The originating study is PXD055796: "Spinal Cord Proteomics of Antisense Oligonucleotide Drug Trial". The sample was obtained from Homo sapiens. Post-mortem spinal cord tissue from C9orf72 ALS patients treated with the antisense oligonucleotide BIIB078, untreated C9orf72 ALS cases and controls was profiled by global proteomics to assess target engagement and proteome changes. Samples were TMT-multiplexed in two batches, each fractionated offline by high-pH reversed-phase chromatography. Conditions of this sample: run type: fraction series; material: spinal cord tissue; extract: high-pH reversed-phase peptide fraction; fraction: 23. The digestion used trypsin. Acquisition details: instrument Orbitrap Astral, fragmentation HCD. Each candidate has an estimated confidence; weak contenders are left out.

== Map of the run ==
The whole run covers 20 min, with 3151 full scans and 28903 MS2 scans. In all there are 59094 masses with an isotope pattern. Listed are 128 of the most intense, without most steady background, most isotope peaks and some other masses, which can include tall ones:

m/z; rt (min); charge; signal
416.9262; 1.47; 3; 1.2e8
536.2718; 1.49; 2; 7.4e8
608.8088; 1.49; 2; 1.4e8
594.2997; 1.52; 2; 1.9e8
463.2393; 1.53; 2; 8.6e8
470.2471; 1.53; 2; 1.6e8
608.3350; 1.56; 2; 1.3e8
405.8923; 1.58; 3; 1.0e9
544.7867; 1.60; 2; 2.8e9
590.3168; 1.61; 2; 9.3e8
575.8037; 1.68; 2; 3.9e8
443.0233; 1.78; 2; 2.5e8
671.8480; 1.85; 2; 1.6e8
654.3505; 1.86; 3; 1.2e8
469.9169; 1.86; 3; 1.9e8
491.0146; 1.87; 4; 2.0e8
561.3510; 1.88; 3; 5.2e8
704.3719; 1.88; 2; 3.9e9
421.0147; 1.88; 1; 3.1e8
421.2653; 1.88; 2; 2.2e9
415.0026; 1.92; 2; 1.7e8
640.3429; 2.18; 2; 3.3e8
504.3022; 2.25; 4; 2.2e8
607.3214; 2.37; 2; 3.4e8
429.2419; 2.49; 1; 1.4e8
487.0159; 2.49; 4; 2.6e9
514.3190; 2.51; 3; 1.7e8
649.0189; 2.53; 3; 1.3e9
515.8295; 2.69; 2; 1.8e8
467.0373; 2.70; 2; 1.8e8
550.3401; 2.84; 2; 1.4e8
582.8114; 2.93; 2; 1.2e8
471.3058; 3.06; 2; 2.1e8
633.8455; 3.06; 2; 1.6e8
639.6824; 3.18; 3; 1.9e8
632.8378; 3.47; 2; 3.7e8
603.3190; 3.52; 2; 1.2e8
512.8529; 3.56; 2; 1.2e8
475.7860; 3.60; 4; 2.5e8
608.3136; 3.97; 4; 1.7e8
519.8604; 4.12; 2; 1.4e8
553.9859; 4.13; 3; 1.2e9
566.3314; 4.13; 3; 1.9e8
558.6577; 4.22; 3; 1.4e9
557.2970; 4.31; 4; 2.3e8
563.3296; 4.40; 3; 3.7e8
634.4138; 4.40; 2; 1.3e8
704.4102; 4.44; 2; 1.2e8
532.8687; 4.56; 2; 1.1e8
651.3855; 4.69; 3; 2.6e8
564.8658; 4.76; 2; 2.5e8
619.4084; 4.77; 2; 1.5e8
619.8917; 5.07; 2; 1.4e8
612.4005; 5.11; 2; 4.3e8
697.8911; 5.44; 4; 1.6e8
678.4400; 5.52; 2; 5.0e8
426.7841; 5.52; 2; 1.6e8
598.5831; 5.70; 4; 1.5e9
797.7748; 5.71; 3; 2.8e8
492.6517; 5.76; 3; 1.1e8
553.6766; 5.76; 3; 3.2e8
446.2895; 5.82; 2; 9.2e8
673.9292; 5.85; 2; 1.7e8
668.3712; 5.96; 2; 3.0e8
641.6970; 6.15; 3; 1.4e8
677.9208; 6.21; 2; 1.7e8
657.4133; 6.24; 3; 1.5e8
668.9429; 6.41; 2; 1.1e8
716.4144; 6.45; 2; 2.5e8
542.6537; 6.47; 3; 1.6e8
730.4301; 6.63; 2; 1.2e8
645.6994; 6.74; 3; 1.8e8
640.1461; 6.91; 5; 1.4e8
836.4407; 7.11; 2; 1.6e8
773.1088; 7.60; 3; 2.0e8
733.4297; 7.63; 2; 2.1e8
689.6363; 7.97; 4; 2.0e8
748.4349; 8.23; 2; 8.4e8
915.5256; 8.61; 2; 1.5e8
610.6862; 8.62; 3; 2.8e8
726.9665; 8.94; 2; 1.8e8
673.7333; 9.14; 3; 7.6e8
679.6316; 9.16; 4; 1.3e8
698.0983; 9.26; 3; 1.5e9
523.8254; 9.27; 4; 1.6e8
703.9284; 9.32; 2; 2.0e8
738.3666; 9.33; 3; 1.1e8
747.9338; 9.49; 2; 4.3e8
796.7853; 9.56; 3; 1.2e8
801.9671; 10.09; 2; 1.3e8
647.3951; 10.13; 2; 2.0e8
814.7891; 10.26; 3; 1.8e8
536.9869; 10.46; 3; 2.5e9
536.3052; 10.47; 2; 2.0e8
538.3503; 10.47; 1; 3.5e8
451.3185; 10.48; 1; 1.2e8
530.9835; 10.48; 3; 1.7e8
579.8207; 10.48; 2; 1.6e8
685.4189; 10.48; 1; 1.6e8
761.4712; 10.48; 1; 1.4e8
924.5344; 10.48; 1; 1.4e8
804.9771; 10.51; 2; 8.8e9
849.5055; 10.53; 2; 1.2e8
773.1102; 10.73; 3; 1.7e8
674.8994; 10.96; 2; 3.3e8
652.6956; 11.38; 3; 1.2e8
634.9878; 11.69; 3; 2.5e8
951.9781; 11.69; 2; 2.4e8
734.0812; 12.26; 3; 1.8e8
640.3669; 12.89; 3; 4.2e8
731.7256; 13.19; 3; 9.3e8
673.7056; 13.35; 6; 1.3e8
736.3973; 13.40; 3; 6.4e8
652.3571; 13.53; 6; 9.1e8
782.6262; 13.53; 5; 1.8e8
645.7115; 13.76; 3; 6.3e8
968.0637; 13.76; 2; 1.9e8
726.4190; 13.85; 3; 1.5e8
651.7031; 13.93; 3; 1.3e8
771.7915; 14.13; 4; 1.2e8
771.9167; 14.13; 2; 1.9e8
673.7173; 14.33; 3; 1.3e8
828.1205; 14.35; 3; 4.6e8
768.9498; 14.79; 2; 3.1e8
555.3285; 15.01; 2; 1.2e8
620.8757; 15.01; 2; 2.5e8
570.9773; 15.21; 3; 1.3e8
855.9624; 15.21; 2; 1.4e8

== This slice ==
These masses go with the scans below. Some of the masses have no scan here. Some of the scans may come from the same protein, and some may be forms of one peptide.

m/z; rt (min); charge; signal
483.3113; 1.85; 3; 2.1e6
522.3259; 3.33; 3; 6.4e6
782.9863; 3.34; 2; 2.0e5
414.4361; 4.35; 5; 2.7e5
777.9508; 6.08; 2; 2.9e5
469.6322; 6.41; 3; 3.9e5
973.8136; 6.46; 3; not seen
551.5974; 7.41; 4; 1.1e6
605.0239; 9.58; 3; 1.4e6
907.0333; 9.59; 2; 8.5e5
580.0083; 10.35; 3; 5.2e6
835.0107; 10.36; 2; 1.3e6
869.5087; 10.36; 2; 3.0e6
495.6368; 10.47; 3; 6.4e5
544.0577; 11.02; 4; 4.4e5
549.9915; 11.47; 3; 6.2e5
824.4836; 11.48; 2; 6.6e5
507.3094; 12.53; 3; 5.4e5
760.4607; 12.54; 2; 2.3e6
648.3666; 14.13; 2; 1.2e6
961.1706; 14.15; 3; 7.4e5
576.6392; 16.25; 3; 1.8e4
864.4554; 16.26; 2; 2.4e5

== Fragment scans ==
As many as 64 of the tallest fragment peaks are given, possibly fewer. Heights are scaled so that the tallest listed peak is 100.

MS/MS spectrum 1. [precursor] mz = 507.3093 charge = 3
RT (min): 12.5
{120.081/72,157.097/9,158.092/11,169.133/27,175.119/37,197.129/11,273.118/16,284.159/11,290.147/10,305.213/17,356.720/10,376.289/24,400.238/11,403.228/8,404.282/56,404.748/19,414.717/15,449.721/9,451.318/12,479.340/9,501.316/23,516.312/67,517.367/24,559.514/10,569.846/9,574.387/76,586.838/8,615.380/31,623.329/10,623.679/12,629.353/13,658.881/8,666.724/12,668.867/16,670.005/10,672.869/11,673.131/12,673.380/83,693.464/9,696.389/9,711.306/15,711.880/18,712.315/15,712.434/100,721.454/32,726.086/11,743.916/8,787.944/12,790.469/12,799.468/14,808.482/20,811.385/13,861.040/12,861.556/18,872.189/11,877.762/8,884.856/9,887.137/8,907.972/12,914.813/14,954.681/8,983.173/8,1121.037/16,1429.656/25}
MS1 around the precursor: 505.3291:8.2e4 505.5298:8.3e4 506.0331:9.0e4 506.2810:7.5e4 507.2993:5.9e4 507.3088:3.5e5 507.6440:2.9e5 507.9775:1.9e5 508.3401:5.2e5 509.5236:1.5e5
Interpretation: (+304.21)-VLGFSPVIIDR (99%)
Protein: Isoform 2 of Caspase recruitment domain-containing protein 19 (CARD19, Q96LW7-2)
Explained peaks:
mz,ion
120.08,immonium F
158.09,y1-NH3
169.13,internal PV-CO
175.12,y1
197.13,internal PV
273.12,y2-NH3
284.16,internal SPV
290.15,y2
305.21,intact tag
356.72,y6^2+
376.29,a1
400.24,y7^2+
403.23,y3
404.28,b1
516.31,y4
517.37,b2
574.39,b3
615.38,y5
693.46,a4
712.43,y6
721.45,b4
790.47,b5-H2O
799.47,y7
808.48,b5

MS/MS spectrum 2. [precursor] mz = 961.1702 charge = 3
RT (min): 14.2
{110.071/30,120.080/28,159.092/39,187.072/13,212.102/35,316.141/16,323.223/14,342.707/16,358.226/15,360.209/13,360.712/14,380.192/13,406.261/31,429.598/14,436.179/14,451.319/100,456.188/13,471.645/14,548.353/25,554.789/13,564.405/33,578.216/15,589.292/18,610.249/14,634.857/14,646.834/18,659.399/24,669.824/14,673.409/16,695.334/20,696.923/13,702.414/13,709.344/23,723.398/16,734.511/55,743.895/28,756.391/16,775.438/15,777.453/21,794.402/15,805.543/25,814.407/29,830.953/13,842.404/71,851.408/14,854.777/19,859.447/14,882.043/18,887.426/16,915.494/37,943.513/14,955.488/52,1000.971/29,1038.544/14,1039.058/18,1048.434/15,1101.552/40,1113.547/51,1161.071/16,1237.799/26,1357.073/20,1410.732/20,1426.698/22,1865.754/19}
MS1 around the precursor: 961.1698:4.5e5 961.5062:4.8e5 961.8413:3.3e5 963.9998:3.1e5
Interpretation: (+304.21)-TEC(+57.02)FITGWGETQGTFGAGLLK(+304.21) (90%)
Protein: Plasminogen (PLG, P00747)
Explained peaks:
mz,ion
120.08,immonium F
159.09,immonium W
406.26,b1
451.32,y1
564.41,y2
695.33,b3
734.51,y4
805.54,y5
814.41,a4
842.40,b4
955.49,b5
1113.55,b7

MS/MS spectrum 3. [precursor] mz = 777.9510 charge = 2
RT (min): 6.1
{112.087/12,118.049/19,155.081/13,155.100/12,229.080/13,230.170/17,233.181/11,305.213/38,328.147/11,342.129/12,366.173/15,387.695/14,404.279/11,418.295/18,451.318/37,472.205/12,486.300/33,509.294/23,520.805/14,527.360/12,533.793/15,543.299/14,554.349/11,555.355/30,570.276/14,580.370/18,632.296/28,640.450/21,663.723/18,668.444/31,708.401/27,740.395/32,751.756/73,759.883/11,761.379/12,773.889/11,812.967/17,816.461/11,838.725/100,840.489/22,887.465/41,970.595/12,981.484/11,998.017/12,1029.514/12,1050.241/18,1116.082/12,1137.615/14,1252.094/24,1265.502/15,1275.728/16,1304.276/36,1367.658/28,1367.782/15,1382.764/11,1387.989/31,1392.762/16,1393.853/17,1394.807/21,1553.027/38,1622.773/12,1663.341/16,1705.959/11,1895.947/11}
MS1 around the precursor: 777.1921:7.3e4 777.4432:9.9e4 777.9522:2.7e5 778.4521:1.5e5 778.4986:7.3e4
Interpretation: (+304.21)-LHLFC(+57.02)EK(+304.21) (99%)
Protein: E3 ubiquitin-protein ligase TRIM21 (TRIM21, P19474)
Explained peaks:
mz,ion
305.21,intact tag
418.30,b1
451.32,y1
527.36,a2
555.36,b2
580.37,y2
640.45,a3
668.44,b3
740.40,y3
887.47,y4
1137.62,y6

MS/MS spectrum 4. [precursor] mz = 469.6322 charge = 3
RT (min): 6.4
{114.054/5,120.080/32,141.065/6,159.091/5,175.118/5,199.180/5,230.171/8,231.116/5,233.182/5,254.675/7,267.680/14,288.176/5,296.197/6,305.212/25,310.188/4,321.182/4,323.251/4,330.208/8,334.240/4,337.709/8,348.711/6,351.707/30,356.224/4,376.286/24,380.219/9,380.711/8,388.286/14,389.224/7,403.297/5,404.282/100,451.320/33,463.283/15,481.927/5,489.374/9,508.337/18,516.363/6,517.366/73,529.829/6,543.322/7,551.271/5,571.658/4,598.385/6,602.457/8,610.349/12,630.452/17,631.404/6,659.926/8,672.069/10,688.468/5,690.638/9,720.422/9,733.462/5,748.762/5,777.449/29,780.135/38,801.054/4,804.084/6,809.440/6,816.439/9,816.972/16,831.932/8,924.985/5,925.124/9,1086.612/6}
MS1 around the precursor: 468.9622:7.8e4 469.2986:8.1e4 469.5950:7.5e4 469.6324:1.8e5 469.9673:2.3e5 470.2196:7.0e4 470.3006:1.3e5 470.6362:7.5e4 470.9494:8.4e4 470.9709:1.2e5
Interpretation: (+304.21)-VLLGET(-18.01)GK(+304.21) (65%) / (+304.21)-VLLGE(-18.01)TGK(+304.21) (20%)
Localization is not certain.
Protein: Small ribosomal subunit protein uS17 (RPS11, P62280)
Explained peaks for the first candidate:
mz,ion
141.07,internal T(-18.01)G
254.68,y2^2+
296.20,y3^2+
305.21,intact tag
351.71,y4-H2O^2+
376.29,a1
380.22,y5-H2O^2+
380.71,y5-NH3^2+
389.22,y5^2+
404.28,b1
451.32,y1
489.37,a2
508.34,y2
517.37,b2
602.46,a3
630.45,b3
720.42,y4
777.45,y5

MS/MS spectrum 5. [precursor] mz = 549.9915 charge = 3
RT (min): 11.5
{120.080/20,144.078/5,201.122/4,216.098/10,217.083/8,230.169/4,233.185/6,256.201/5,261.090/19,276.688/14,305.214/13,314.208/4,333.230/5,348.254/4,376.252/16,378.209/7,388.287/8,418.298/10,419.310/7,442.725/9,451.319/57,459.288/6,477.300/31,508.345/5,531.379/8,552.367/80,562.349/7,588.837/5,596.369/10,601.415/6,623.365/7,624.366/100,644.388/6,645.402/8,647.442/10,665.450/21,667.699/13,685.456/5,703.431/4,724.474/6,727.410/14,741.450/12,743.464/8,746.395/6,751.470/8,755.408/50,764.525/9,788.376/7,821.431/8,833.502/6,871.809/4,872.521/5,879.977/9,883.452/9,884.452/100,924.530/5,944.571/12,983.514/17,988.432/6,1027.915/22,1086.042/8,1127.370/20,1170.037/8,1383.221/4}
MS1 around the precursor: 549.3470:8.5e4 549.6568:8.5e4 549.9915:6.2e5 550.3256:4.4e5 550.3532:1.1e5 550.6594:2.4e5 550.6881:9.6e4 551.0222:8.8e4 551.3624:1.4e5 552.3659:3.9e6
Interpretation: (+304.21)-ATFMEVLTK(+304.21) (99%)
Protein: Neurofibromin (NF1, P21359)
Explained peaks:
mz,ion
120.08,immonium F
261.09,internal ME
276.69,y2^2+
305.21,intact tag
314.21,internal VLT
333.23,y3^2+
348.25,a1
376.25,b1
451.32,y1
459.29,b2-H2O
477.30,b2
552.37,y2
596.37,a3
624.37,b3
647.44,y3-H2O
665.45,y3
727.41,a4
755.41,b4
764.53,y4
884.45,b5
983.51,b6

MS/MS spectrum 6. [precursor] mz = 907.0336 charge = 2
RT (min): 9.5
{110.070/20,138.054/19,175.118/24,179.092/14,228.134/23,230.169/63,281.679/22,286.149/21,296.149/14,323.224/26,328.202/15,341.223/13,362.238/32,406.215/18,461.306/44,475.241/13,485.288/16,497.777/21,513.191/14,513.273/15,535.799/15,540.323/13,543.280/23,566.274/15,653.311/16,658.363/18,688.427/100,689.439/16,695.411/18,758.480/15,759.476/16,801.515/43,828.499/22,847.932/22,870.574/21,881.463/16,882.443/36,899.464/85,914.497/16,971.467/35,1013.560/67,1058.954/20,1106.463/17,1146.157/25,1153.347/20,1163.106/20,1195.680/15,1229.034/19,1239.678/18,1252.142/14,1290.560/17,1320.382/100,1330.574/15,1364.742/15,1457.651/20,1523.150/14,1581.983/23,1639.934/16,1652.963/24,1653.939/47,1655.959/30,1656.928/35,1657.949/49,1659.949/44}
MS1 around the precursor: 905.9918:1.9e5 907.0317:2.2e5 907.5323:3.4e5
Interpretation: (+304.21)-GVINIIPGSGGIAGQR (99%)
Protein: Mitochondrial 10-formyltetrahydrofolate dehydrogenase (ALDH1L2, Q3SY69)
Explained peaks:
mz,ion
175.12,y1
228.13,internal GGI
286.15,y2-NH3
362.24,b1
461.31,b2
497.78,y11-H2O^2+
658.36,y7
688.43,b4
801.52,b5
881.46,y10-H2O
882.44,y10-NH3
899.46,y10
1195.68,b10-NH3
1239.68,y13

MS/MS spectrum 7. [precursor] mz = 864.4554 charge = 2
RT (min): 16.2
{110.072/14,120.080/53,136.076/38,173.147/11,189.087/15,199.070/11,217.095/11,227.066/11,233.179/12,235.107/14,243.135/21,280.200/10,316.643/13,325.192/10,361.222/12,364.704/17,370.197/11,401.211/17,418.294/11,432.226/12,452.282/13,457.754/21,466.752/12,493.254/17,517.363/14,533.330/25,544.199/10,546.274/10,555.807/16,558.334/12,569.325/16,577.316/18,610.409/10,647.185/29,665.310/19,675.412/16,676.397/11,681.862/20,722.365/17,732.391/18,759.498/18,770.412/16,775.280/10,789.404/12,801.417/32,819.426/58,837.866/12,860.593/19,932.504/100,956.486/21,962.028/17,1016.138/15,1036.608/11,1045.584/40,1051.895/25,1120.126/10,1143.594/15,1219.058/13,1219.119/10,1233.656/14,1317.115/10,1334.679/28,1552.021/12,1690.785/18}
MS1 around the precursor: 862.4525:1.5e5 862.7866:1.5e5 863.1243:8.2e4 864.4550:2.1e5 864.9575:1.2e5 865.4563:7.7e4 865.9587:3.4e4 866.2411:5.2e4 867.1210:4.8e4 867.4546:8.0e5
Interpretation: (+304.21)-TYYSLITSFSEL (99%)
Protein: Enolase-phosphatase E1 (ENOPH1, Q9UHY7)
Explained peaks:
mz,ion
120.08,immonium F
136.08,immonium Y
243.14,y2-H2O
569.33,b2
665.31,y6-H2O
732.39,b3
801.42,b4-H2O
819.43,b4
932.50,b5
1045.58,b6
1233.66,b8

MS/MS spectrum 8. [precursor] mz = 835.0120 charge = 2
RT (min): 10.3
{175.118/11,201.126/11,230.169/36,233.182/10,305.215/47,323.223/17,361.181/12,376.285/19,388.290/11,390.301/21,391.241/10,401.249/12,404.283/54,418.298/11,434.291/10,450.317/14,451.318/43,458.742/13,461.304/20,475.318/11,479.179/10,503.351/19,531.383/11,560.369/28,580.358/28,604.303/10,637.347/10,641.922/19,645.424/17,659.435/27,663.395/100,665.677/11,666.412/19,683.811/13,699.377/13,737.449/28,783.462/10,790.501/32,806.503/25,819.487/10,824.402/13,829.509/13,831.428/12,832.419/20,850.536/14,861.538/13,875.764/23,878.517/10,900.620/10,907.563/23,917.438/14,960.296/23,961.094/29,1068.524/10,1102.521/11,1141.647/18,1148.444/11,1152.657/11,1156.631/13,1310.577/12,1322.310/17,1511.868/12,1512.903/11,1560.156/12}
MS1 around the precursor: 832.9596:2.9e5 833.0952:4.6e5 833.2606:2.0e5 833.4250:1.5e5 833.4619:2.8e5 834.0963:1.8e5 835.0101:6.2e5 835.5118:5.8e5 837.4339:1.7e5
Interpretation: (+304.21)-VVGVFTVPDK(+304.21) (99%)
Protein: Mitochondrial 10-formyltetrahydrofolate dehydrogenase (ALDH1L2, Q3SY69) (or a close relative)
Explained peaks:
mz,ion
305.22,intact tag
376.29,a1
404.28,b1
434.29,y1-NH3
451.32,y1
503.35,b2
560.37,b3
659.44,b4
663.40,y3
806.50,b5
907.56,b6

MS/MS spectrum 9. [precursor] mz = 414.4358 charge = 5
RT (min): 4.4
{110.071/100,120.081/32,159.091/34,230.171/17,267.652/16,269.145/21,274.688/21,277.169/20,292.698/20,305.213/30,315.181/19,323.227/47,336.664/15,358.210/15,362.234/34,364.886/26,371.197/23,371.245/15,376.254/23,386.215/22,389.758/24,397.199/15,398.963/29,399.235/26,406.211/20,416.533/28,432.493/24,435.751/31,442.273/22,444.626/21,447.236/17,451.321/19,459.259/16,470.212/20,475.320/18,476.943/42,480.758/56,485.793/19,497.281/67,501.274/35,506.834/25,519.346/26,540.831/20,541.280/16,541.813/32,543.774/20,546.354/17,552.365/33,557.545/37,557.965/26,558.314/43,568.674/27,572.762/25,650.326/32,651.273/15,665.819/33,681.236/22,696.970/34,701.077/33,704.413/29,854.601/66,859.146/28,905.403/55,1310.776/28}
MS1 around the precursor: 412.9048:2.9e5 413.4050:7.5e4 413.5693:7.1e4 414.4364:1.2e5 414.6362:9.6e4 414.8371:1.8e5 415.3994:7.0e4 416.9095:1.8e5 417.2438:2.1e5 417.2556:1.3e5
Interpretation: no peptide assigned

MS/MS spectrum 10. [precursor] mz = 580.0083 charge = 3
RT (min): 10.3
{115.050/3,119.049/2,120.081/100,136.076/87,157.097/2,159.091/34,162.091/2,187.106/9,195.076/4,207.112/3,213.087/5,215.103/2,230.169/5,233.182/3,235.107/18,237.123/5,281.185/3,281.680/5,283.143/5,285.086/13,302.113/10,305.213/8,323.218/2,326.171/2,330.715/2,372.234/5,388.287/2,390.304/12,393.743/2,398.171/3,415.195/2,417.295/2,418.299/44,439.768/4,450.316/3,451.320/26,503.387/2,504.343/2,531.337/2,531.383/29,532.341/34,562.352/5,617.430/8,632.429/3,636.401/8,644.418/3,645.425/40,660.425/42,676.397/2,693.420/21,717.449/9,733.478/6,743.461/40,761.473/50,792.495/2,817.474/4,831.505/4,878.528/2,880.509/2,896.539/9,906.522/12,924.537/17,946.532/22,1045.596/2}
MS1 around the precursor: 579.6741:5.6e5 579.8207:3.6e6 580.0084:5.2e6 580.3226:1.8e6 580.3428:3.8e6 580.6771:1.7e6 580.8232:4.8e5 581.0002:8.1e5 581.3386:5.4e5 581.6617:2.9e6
Interpretation: (+304.21)-LNIWDVGGQK(+304.21) (99%)
Protein: ADP-ribosylation factor-like protein 2 (ARL2, P36404)
Explained peaks:
mz,ion
159.09,immonium W
281.68,y2-NH3^2+
305.21,intact tag
390.30,a1
415.20,internal IWD
418.30,b1
451.32,y1
504.34,a2
532.34,b2
562.35,y2-NH3
617.43,a3
636.40,y3
645.43,b3
676.40,y4-NH3
693.42,y4
792.50,y5
831.51,b4
946.53,b5
1045.60,b6

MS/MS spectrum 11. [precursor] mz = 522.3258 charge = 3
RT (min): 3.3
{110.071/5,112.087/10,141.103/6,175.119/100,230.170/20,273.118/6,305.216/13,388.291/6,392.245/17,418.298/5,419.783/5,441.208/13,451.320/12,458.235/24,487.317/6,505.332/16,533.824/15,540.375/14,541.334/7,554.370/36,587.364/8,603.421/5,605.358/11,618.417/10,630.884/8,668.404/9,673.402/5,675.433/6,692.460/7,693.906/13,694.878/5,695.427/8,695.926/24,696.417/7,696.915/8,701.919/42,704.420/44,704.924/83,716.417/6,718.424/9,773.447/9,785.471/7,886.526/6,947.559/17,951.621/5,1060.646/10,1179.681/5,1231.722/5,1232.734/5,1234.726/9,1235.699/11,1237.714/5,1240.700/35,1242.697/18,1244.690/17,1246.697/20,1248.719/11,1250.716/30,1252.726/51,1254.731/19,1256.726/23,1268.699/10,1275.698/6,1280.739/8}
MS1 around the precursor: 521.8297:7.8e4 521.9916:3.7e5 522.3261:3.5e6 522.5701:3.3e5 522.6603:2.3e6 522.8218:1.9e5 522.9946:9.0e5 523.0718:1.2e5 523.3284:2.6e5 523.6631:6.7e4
Interpretation: (+304.21)-SILGK(+304.21)PADR (99%)
Protein: D-dopachrome decarboxylase (DDT, P30046) (or a close relative)
Explained peaks:
mz,ion
112.09,immonium R-NH3
175.12,y1
273.12,y2-NH3
305.22,intact tag
392.25,b1
441.21,y4-NH3
458.24,y4
487.32,b2-H2O
505.33,b2
554.37,b5^2+
587.36,y8^2+
618.42,b3
675.43,b4
695.93,b8^2+
947.56,y6
1060.65,y7

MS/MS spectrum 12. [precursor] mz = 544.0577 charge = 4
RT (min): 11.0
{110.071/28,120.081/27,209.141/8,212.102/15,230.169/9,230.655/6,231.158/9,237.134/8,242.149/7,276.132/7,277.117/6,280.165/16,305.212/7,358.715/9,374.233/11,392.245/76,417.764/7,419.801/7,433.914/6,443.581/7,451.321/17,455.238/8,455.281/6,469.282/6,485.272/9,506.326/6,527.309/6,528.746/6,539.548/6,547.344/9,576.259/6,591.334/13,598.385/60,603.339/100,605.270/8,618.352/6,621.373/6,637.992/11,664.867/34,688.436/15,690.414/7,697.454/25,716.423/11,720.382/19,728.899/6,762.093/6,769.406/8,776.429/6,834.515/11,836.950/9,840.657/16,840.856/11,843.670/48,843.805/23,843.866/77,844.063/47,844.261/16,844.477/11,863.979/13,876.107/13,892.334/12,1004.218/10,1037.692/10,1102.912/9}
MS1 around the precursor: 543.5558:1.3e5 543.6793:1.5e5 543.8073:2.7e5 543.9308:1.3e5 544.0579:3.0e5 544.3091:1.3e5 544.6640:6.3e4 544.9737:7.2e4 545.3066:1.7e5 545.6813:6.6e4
Interpretation: (+304.21)-SPNIQFEAFHVFK(+304.21) selected as M+1 (99%)
Protein: Calcium-binding protein 39-like (CAB39L, Q9H9S4)
Explained peaks:
mz,ion
110.07,immonium H
120.08,immonium F
209.14,internal HV-CO
212.10,internal PN
237.13,internal HV
242.15,internal IQ
276.13,internal QF
277.12,internal FE
305.21,intact tag
392.25,b1
417.76,y4^2+
443.58,y8^3+
451.32,y1
455.24,internal AFHV
539.55,p-NH3^4+
591.33,y7^2+
598.39,y2
603.34,b3
664.87,y8^2+
697.45,y3
716.42,b4
720.38,y9-NH3^2+
728.90,y9^2+
776.43,y10-H2O^2+
834.52,y4
844.48,b5

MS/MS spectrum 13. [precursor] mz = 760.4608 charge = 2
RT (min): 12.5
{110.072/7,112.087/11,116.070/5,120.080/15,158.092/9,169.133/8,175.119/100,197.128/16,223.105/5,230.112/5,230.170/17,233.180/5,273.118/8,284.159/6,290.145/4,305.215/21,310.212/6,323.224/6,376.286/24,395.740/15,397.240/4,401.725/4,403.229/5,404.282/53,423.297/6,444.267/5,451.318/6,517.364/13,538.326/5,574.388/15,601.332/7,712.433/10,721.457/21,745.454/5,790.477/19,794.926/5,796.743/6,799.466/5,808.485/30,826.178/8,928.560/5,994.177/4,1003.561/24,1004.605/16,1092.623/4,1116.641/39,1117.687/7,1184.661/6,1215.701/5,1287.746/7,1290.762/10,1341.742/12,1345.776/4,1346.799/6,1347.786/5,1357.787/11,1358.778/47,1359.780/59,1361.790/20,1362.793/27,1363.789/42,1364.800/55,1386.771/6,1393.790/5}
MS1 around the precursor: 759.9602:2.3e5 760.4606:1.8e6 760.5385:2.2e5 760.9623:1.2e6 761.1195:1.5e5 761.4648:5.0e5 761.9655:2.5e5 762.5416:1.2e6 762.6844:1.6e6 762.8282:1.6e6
The same neutral mass as scan 1, at another charge and at about the same time. Recurring here: that scan's b3, b4, b5, y1, y2, y3, y6 and y7.
Interpretation: (+304.21)-VLGFSPVIIDR (99%)
Protein: Isoform 2 of Caspase recruitment domain-containing protein 19 (CARD19, Q96LW7-2)
Explained peaks:
mz,ion
112.09,immonium R-NH3
120.08,immonium F
158.09,y1-NH3
169.13,internal PV-CO
175.12,y1
197.13,internal PV
273.12,y2-NH3
284.16,internal SPV
290.15,y2
305.22,intact tag
310.21,internal PVI
376.29,a1
403.23,y3
404.28,b1
423.30,internal PVII
517.36,b2
538.33,internal PVIID
574.39,b3
712.43,y6
721.46,b4
790.48,b5-H2O
799.47,y7
808.49,b5
1003.56,y9
1004.61,b7
1116.64,y10
1117.69,b8

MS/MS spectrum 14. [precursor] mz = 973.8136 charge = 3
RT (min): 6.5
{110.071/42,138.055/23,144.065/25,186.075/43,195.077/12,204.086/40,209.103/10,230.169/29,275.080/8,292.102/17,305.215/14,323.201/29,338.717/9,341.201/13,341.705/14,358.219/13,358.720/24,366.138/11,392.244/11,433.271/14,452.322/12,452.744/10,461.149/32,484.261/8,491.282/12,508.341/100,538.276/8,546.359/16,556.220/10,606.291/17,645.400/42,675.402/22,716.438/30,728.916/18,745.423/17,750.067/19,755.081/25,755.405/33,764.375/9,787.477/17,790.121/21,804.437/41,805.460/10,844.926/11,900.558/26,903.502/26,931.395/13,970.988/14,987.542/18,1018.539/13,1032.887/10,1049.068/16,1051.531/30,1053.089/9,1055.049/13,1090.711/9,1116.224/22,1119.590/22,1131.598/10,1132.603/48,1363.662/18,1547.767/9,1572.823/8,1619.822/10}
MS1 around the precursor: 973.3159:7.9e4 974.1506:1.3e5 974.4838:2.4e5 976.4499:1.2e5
Interpretation: (+304.21)-QLEEVT(+656.23)DEDIAAHGK(+304.21) (90%)
Protein: Versican core protein (VCAN, P13611)
Explained peaks:
mz,ion
110.07,immonium H
138.06,ox HexNAc fragment
144.07,ox HexNAc fragment
186.08,ox HexNAc-H2O
204.09,ox HexNAc
209.10,internal AH
292.10,ox NeuAc
305.22,intact tag
323.20,y3^2+
358.72,y4^2+
366.14,ox HexHexNAc
433.27,b1
461.15,internal TDED
508.34,y2
546.36,b2
645.40,y3
675.40,b3
716.44,y4
755.08,Y0^3+
787.48,y5
804.44,b4
900.56,y6
903.50,b5
987.54,b6-NH3
1119.59,b7
1363.66,b9
1547.77,b11

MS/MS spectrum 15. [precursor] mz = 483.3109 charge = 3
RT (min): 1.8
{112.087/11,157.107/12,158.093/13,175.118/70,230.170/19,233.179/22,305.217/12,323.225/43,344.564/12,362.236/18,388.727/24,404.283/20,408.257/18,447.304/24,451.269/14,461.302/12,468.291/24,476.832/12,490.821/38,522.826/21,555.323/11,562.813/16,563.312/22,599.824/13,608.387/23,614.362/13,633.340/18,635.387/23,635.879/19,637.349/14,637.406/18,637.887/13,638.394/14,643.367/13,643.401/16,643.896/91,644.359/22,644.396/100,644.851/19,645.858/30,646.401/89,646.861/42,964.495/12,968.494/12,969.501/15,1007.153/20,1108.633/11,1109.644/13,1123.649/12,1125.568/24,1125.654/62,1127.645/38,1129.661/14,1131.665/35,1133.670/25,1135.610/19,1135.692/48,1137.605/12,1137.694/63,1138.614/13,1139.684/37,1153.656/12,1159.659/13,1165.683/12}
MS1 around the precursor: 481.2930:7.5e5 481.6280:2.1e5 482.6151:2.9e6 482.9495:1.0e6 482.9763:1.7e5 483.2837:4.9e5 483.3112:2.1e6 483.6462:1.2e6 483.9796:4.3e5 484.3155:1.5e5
Interpretation: (+304.21)-VGK(+304.21)SPPVR (98%)
Protein: Versican core protein (VCAN, P13611)
Explained peaks:
mz,ion
112.09,immonium R-NH3
157.11,y1-H2O
158.09,y1-NH3
175.12,y1
404.28,b1
447.30,b3^2+
451.27,y4-NH3
461.30,b2
468.29,y4
490.82,b4^2+
522.83,y7^2+
555.32,y5
637.41,b7^2+

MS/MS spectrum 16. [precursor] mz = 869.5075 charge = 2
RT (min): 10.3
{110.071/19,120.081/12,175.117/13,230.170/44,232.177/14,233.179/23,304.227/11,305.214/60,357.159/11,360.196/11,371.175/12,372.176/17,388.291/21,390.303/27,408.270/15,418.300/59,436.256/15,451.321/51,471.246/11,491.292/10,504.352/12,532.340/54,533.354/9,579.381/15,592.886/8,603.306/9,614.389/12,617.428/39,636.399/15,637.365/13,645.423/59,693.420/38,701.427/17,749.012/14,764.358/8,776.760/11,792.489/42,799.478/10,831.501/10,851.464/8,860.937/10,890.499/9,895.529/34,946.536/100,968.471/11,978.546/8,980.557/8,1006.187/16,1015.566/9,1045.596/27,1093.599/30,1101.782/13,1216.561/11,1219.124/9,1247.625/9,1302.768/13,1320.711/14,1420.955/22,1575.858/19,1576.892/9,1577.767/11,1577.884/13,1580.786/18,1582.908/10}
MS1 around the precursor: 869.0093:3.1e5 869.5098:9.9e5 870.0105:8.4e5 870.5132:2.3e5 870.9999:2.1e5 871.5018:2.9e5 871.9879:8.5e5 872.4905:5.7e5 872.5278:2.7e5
The same neutral mass as scan 10, in a different charge state and at about the same time. Shared peaks include that scan's b3, b4, b5, b6, y1, y3, y4 and y5.
Interpretation: (+304.21)-LNIWDVGGQK(+304.21) (99%)
Protein: ADP-ribosylation factor-like protein 2 (ARL2, P36404)
Explained peaks:
mz,ion
305.21,intact tag
390.30,a1
418.30,b1
451.32,y1
504.35,a2
532.34,b2
579.38,y2
617.43,a3
636.40,y3
645.42,b3
693.42,y4
792.49,y5
831.50,b4
890.50,y6-NH3
946.54,b5
1045.60,b6
1093.60,y7
1320.71,y9

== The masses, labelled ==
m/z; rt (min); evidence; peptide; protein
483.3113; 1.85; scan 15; (+304.21)-VGK(+304.21)SPPVR; VCAN
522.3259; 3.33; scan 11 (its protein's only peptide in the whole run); (+304.21)-SILGK(+304.21)PADR; DDT (or a close relative) (rests on one peptide)
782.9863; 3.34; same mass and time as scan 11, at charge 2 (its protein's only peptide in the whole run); (+304.21)-SILGK(+304.21)PADR; DDT (or a close relative) (rests on one peptide)
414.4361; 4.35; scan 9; not assigned; -
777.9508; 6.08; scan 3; (+304.21)-LHLFC(+57.02)EK(+304.21); TRIM21
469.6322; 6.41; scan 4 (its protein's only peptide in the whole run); (+304.21)-VLLGET(-18.01)GK(+304.21) (site uncertain); RPS11 (rests on one peptide)
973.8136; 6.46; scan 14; (+304.21)-QLEEVT(+656.23)DEDIAAHGK(+304.21); VCAN
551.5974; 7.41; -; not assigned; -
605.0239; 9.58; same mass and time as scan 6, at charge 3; (+304.21)-GVINIIPGSGGIAGQR; ALDH1L2
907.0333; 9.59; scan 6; (+304.21)-GVINIIPGSGGIAGQR; ALDH1L2
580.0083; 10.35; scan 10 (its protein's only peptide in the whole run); (+304.21)-LNIWDVGGQK(+304.21); ARL2 (rests on one peptide)
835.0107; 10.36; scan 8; (+304.21)-VVGVFTVPDK(+304.21); ALDH1L2 (or a close relative)
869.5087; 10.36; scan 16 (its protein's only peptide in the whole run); (+304.21)-LNIWDVGGQK(+304.21); ARL2 (rests on one peptide)
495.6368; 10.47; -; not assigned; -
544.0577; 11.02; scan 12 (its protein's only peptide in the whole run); (+304.21)-SPNIQFEAFHVFK(+304.21) selected as M+1; CAB39L (rests on one peptide)
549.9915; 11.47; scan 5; (+304.21)-ATFMEVLTK(+304.21); NF1
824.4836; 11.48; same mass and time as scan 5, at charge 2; (+304.21)-ATFMEVLTK(+304.21); NF1
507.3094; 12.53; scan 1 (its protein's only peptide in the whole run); (+304.21)-VLGFSPVIIDR; CARD19 (rests on one peptide)
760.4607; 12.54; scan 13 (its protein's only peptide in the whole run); (+304.21)-VLGFSPVIIDR; CARD19 (rests on one peptide)
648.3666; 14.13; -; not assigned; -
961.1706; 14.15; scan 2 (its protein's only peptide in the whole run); (+304.21)-TEC(+57.02)FITGWGETQGTFGAGLLK(+304.21); PLG (rests on one peptide)
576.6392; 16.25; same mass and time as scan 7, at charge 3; (+304.21)-TYYSLITSFSEL; ENOPH1
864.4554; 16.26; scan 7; (+304.21)-TYYSLITSFSEL; ENOPH1

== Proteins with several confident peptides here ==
- Scans 6 and 8: 2 peptides of Mitochondrial 10-formyltetrahydrofolate dehydrogenase (ALDH1L2, Q3SY69). These scans cover residues 48-57 and 642-657 of its 923 residues. 1 of the peptides could also come from a close relative.
- Scans 14 and 15: 2 peptides of Versican core protein (VCAN, P13611). These scans cover residues 26-33 and 864-878 of its 3396 residues.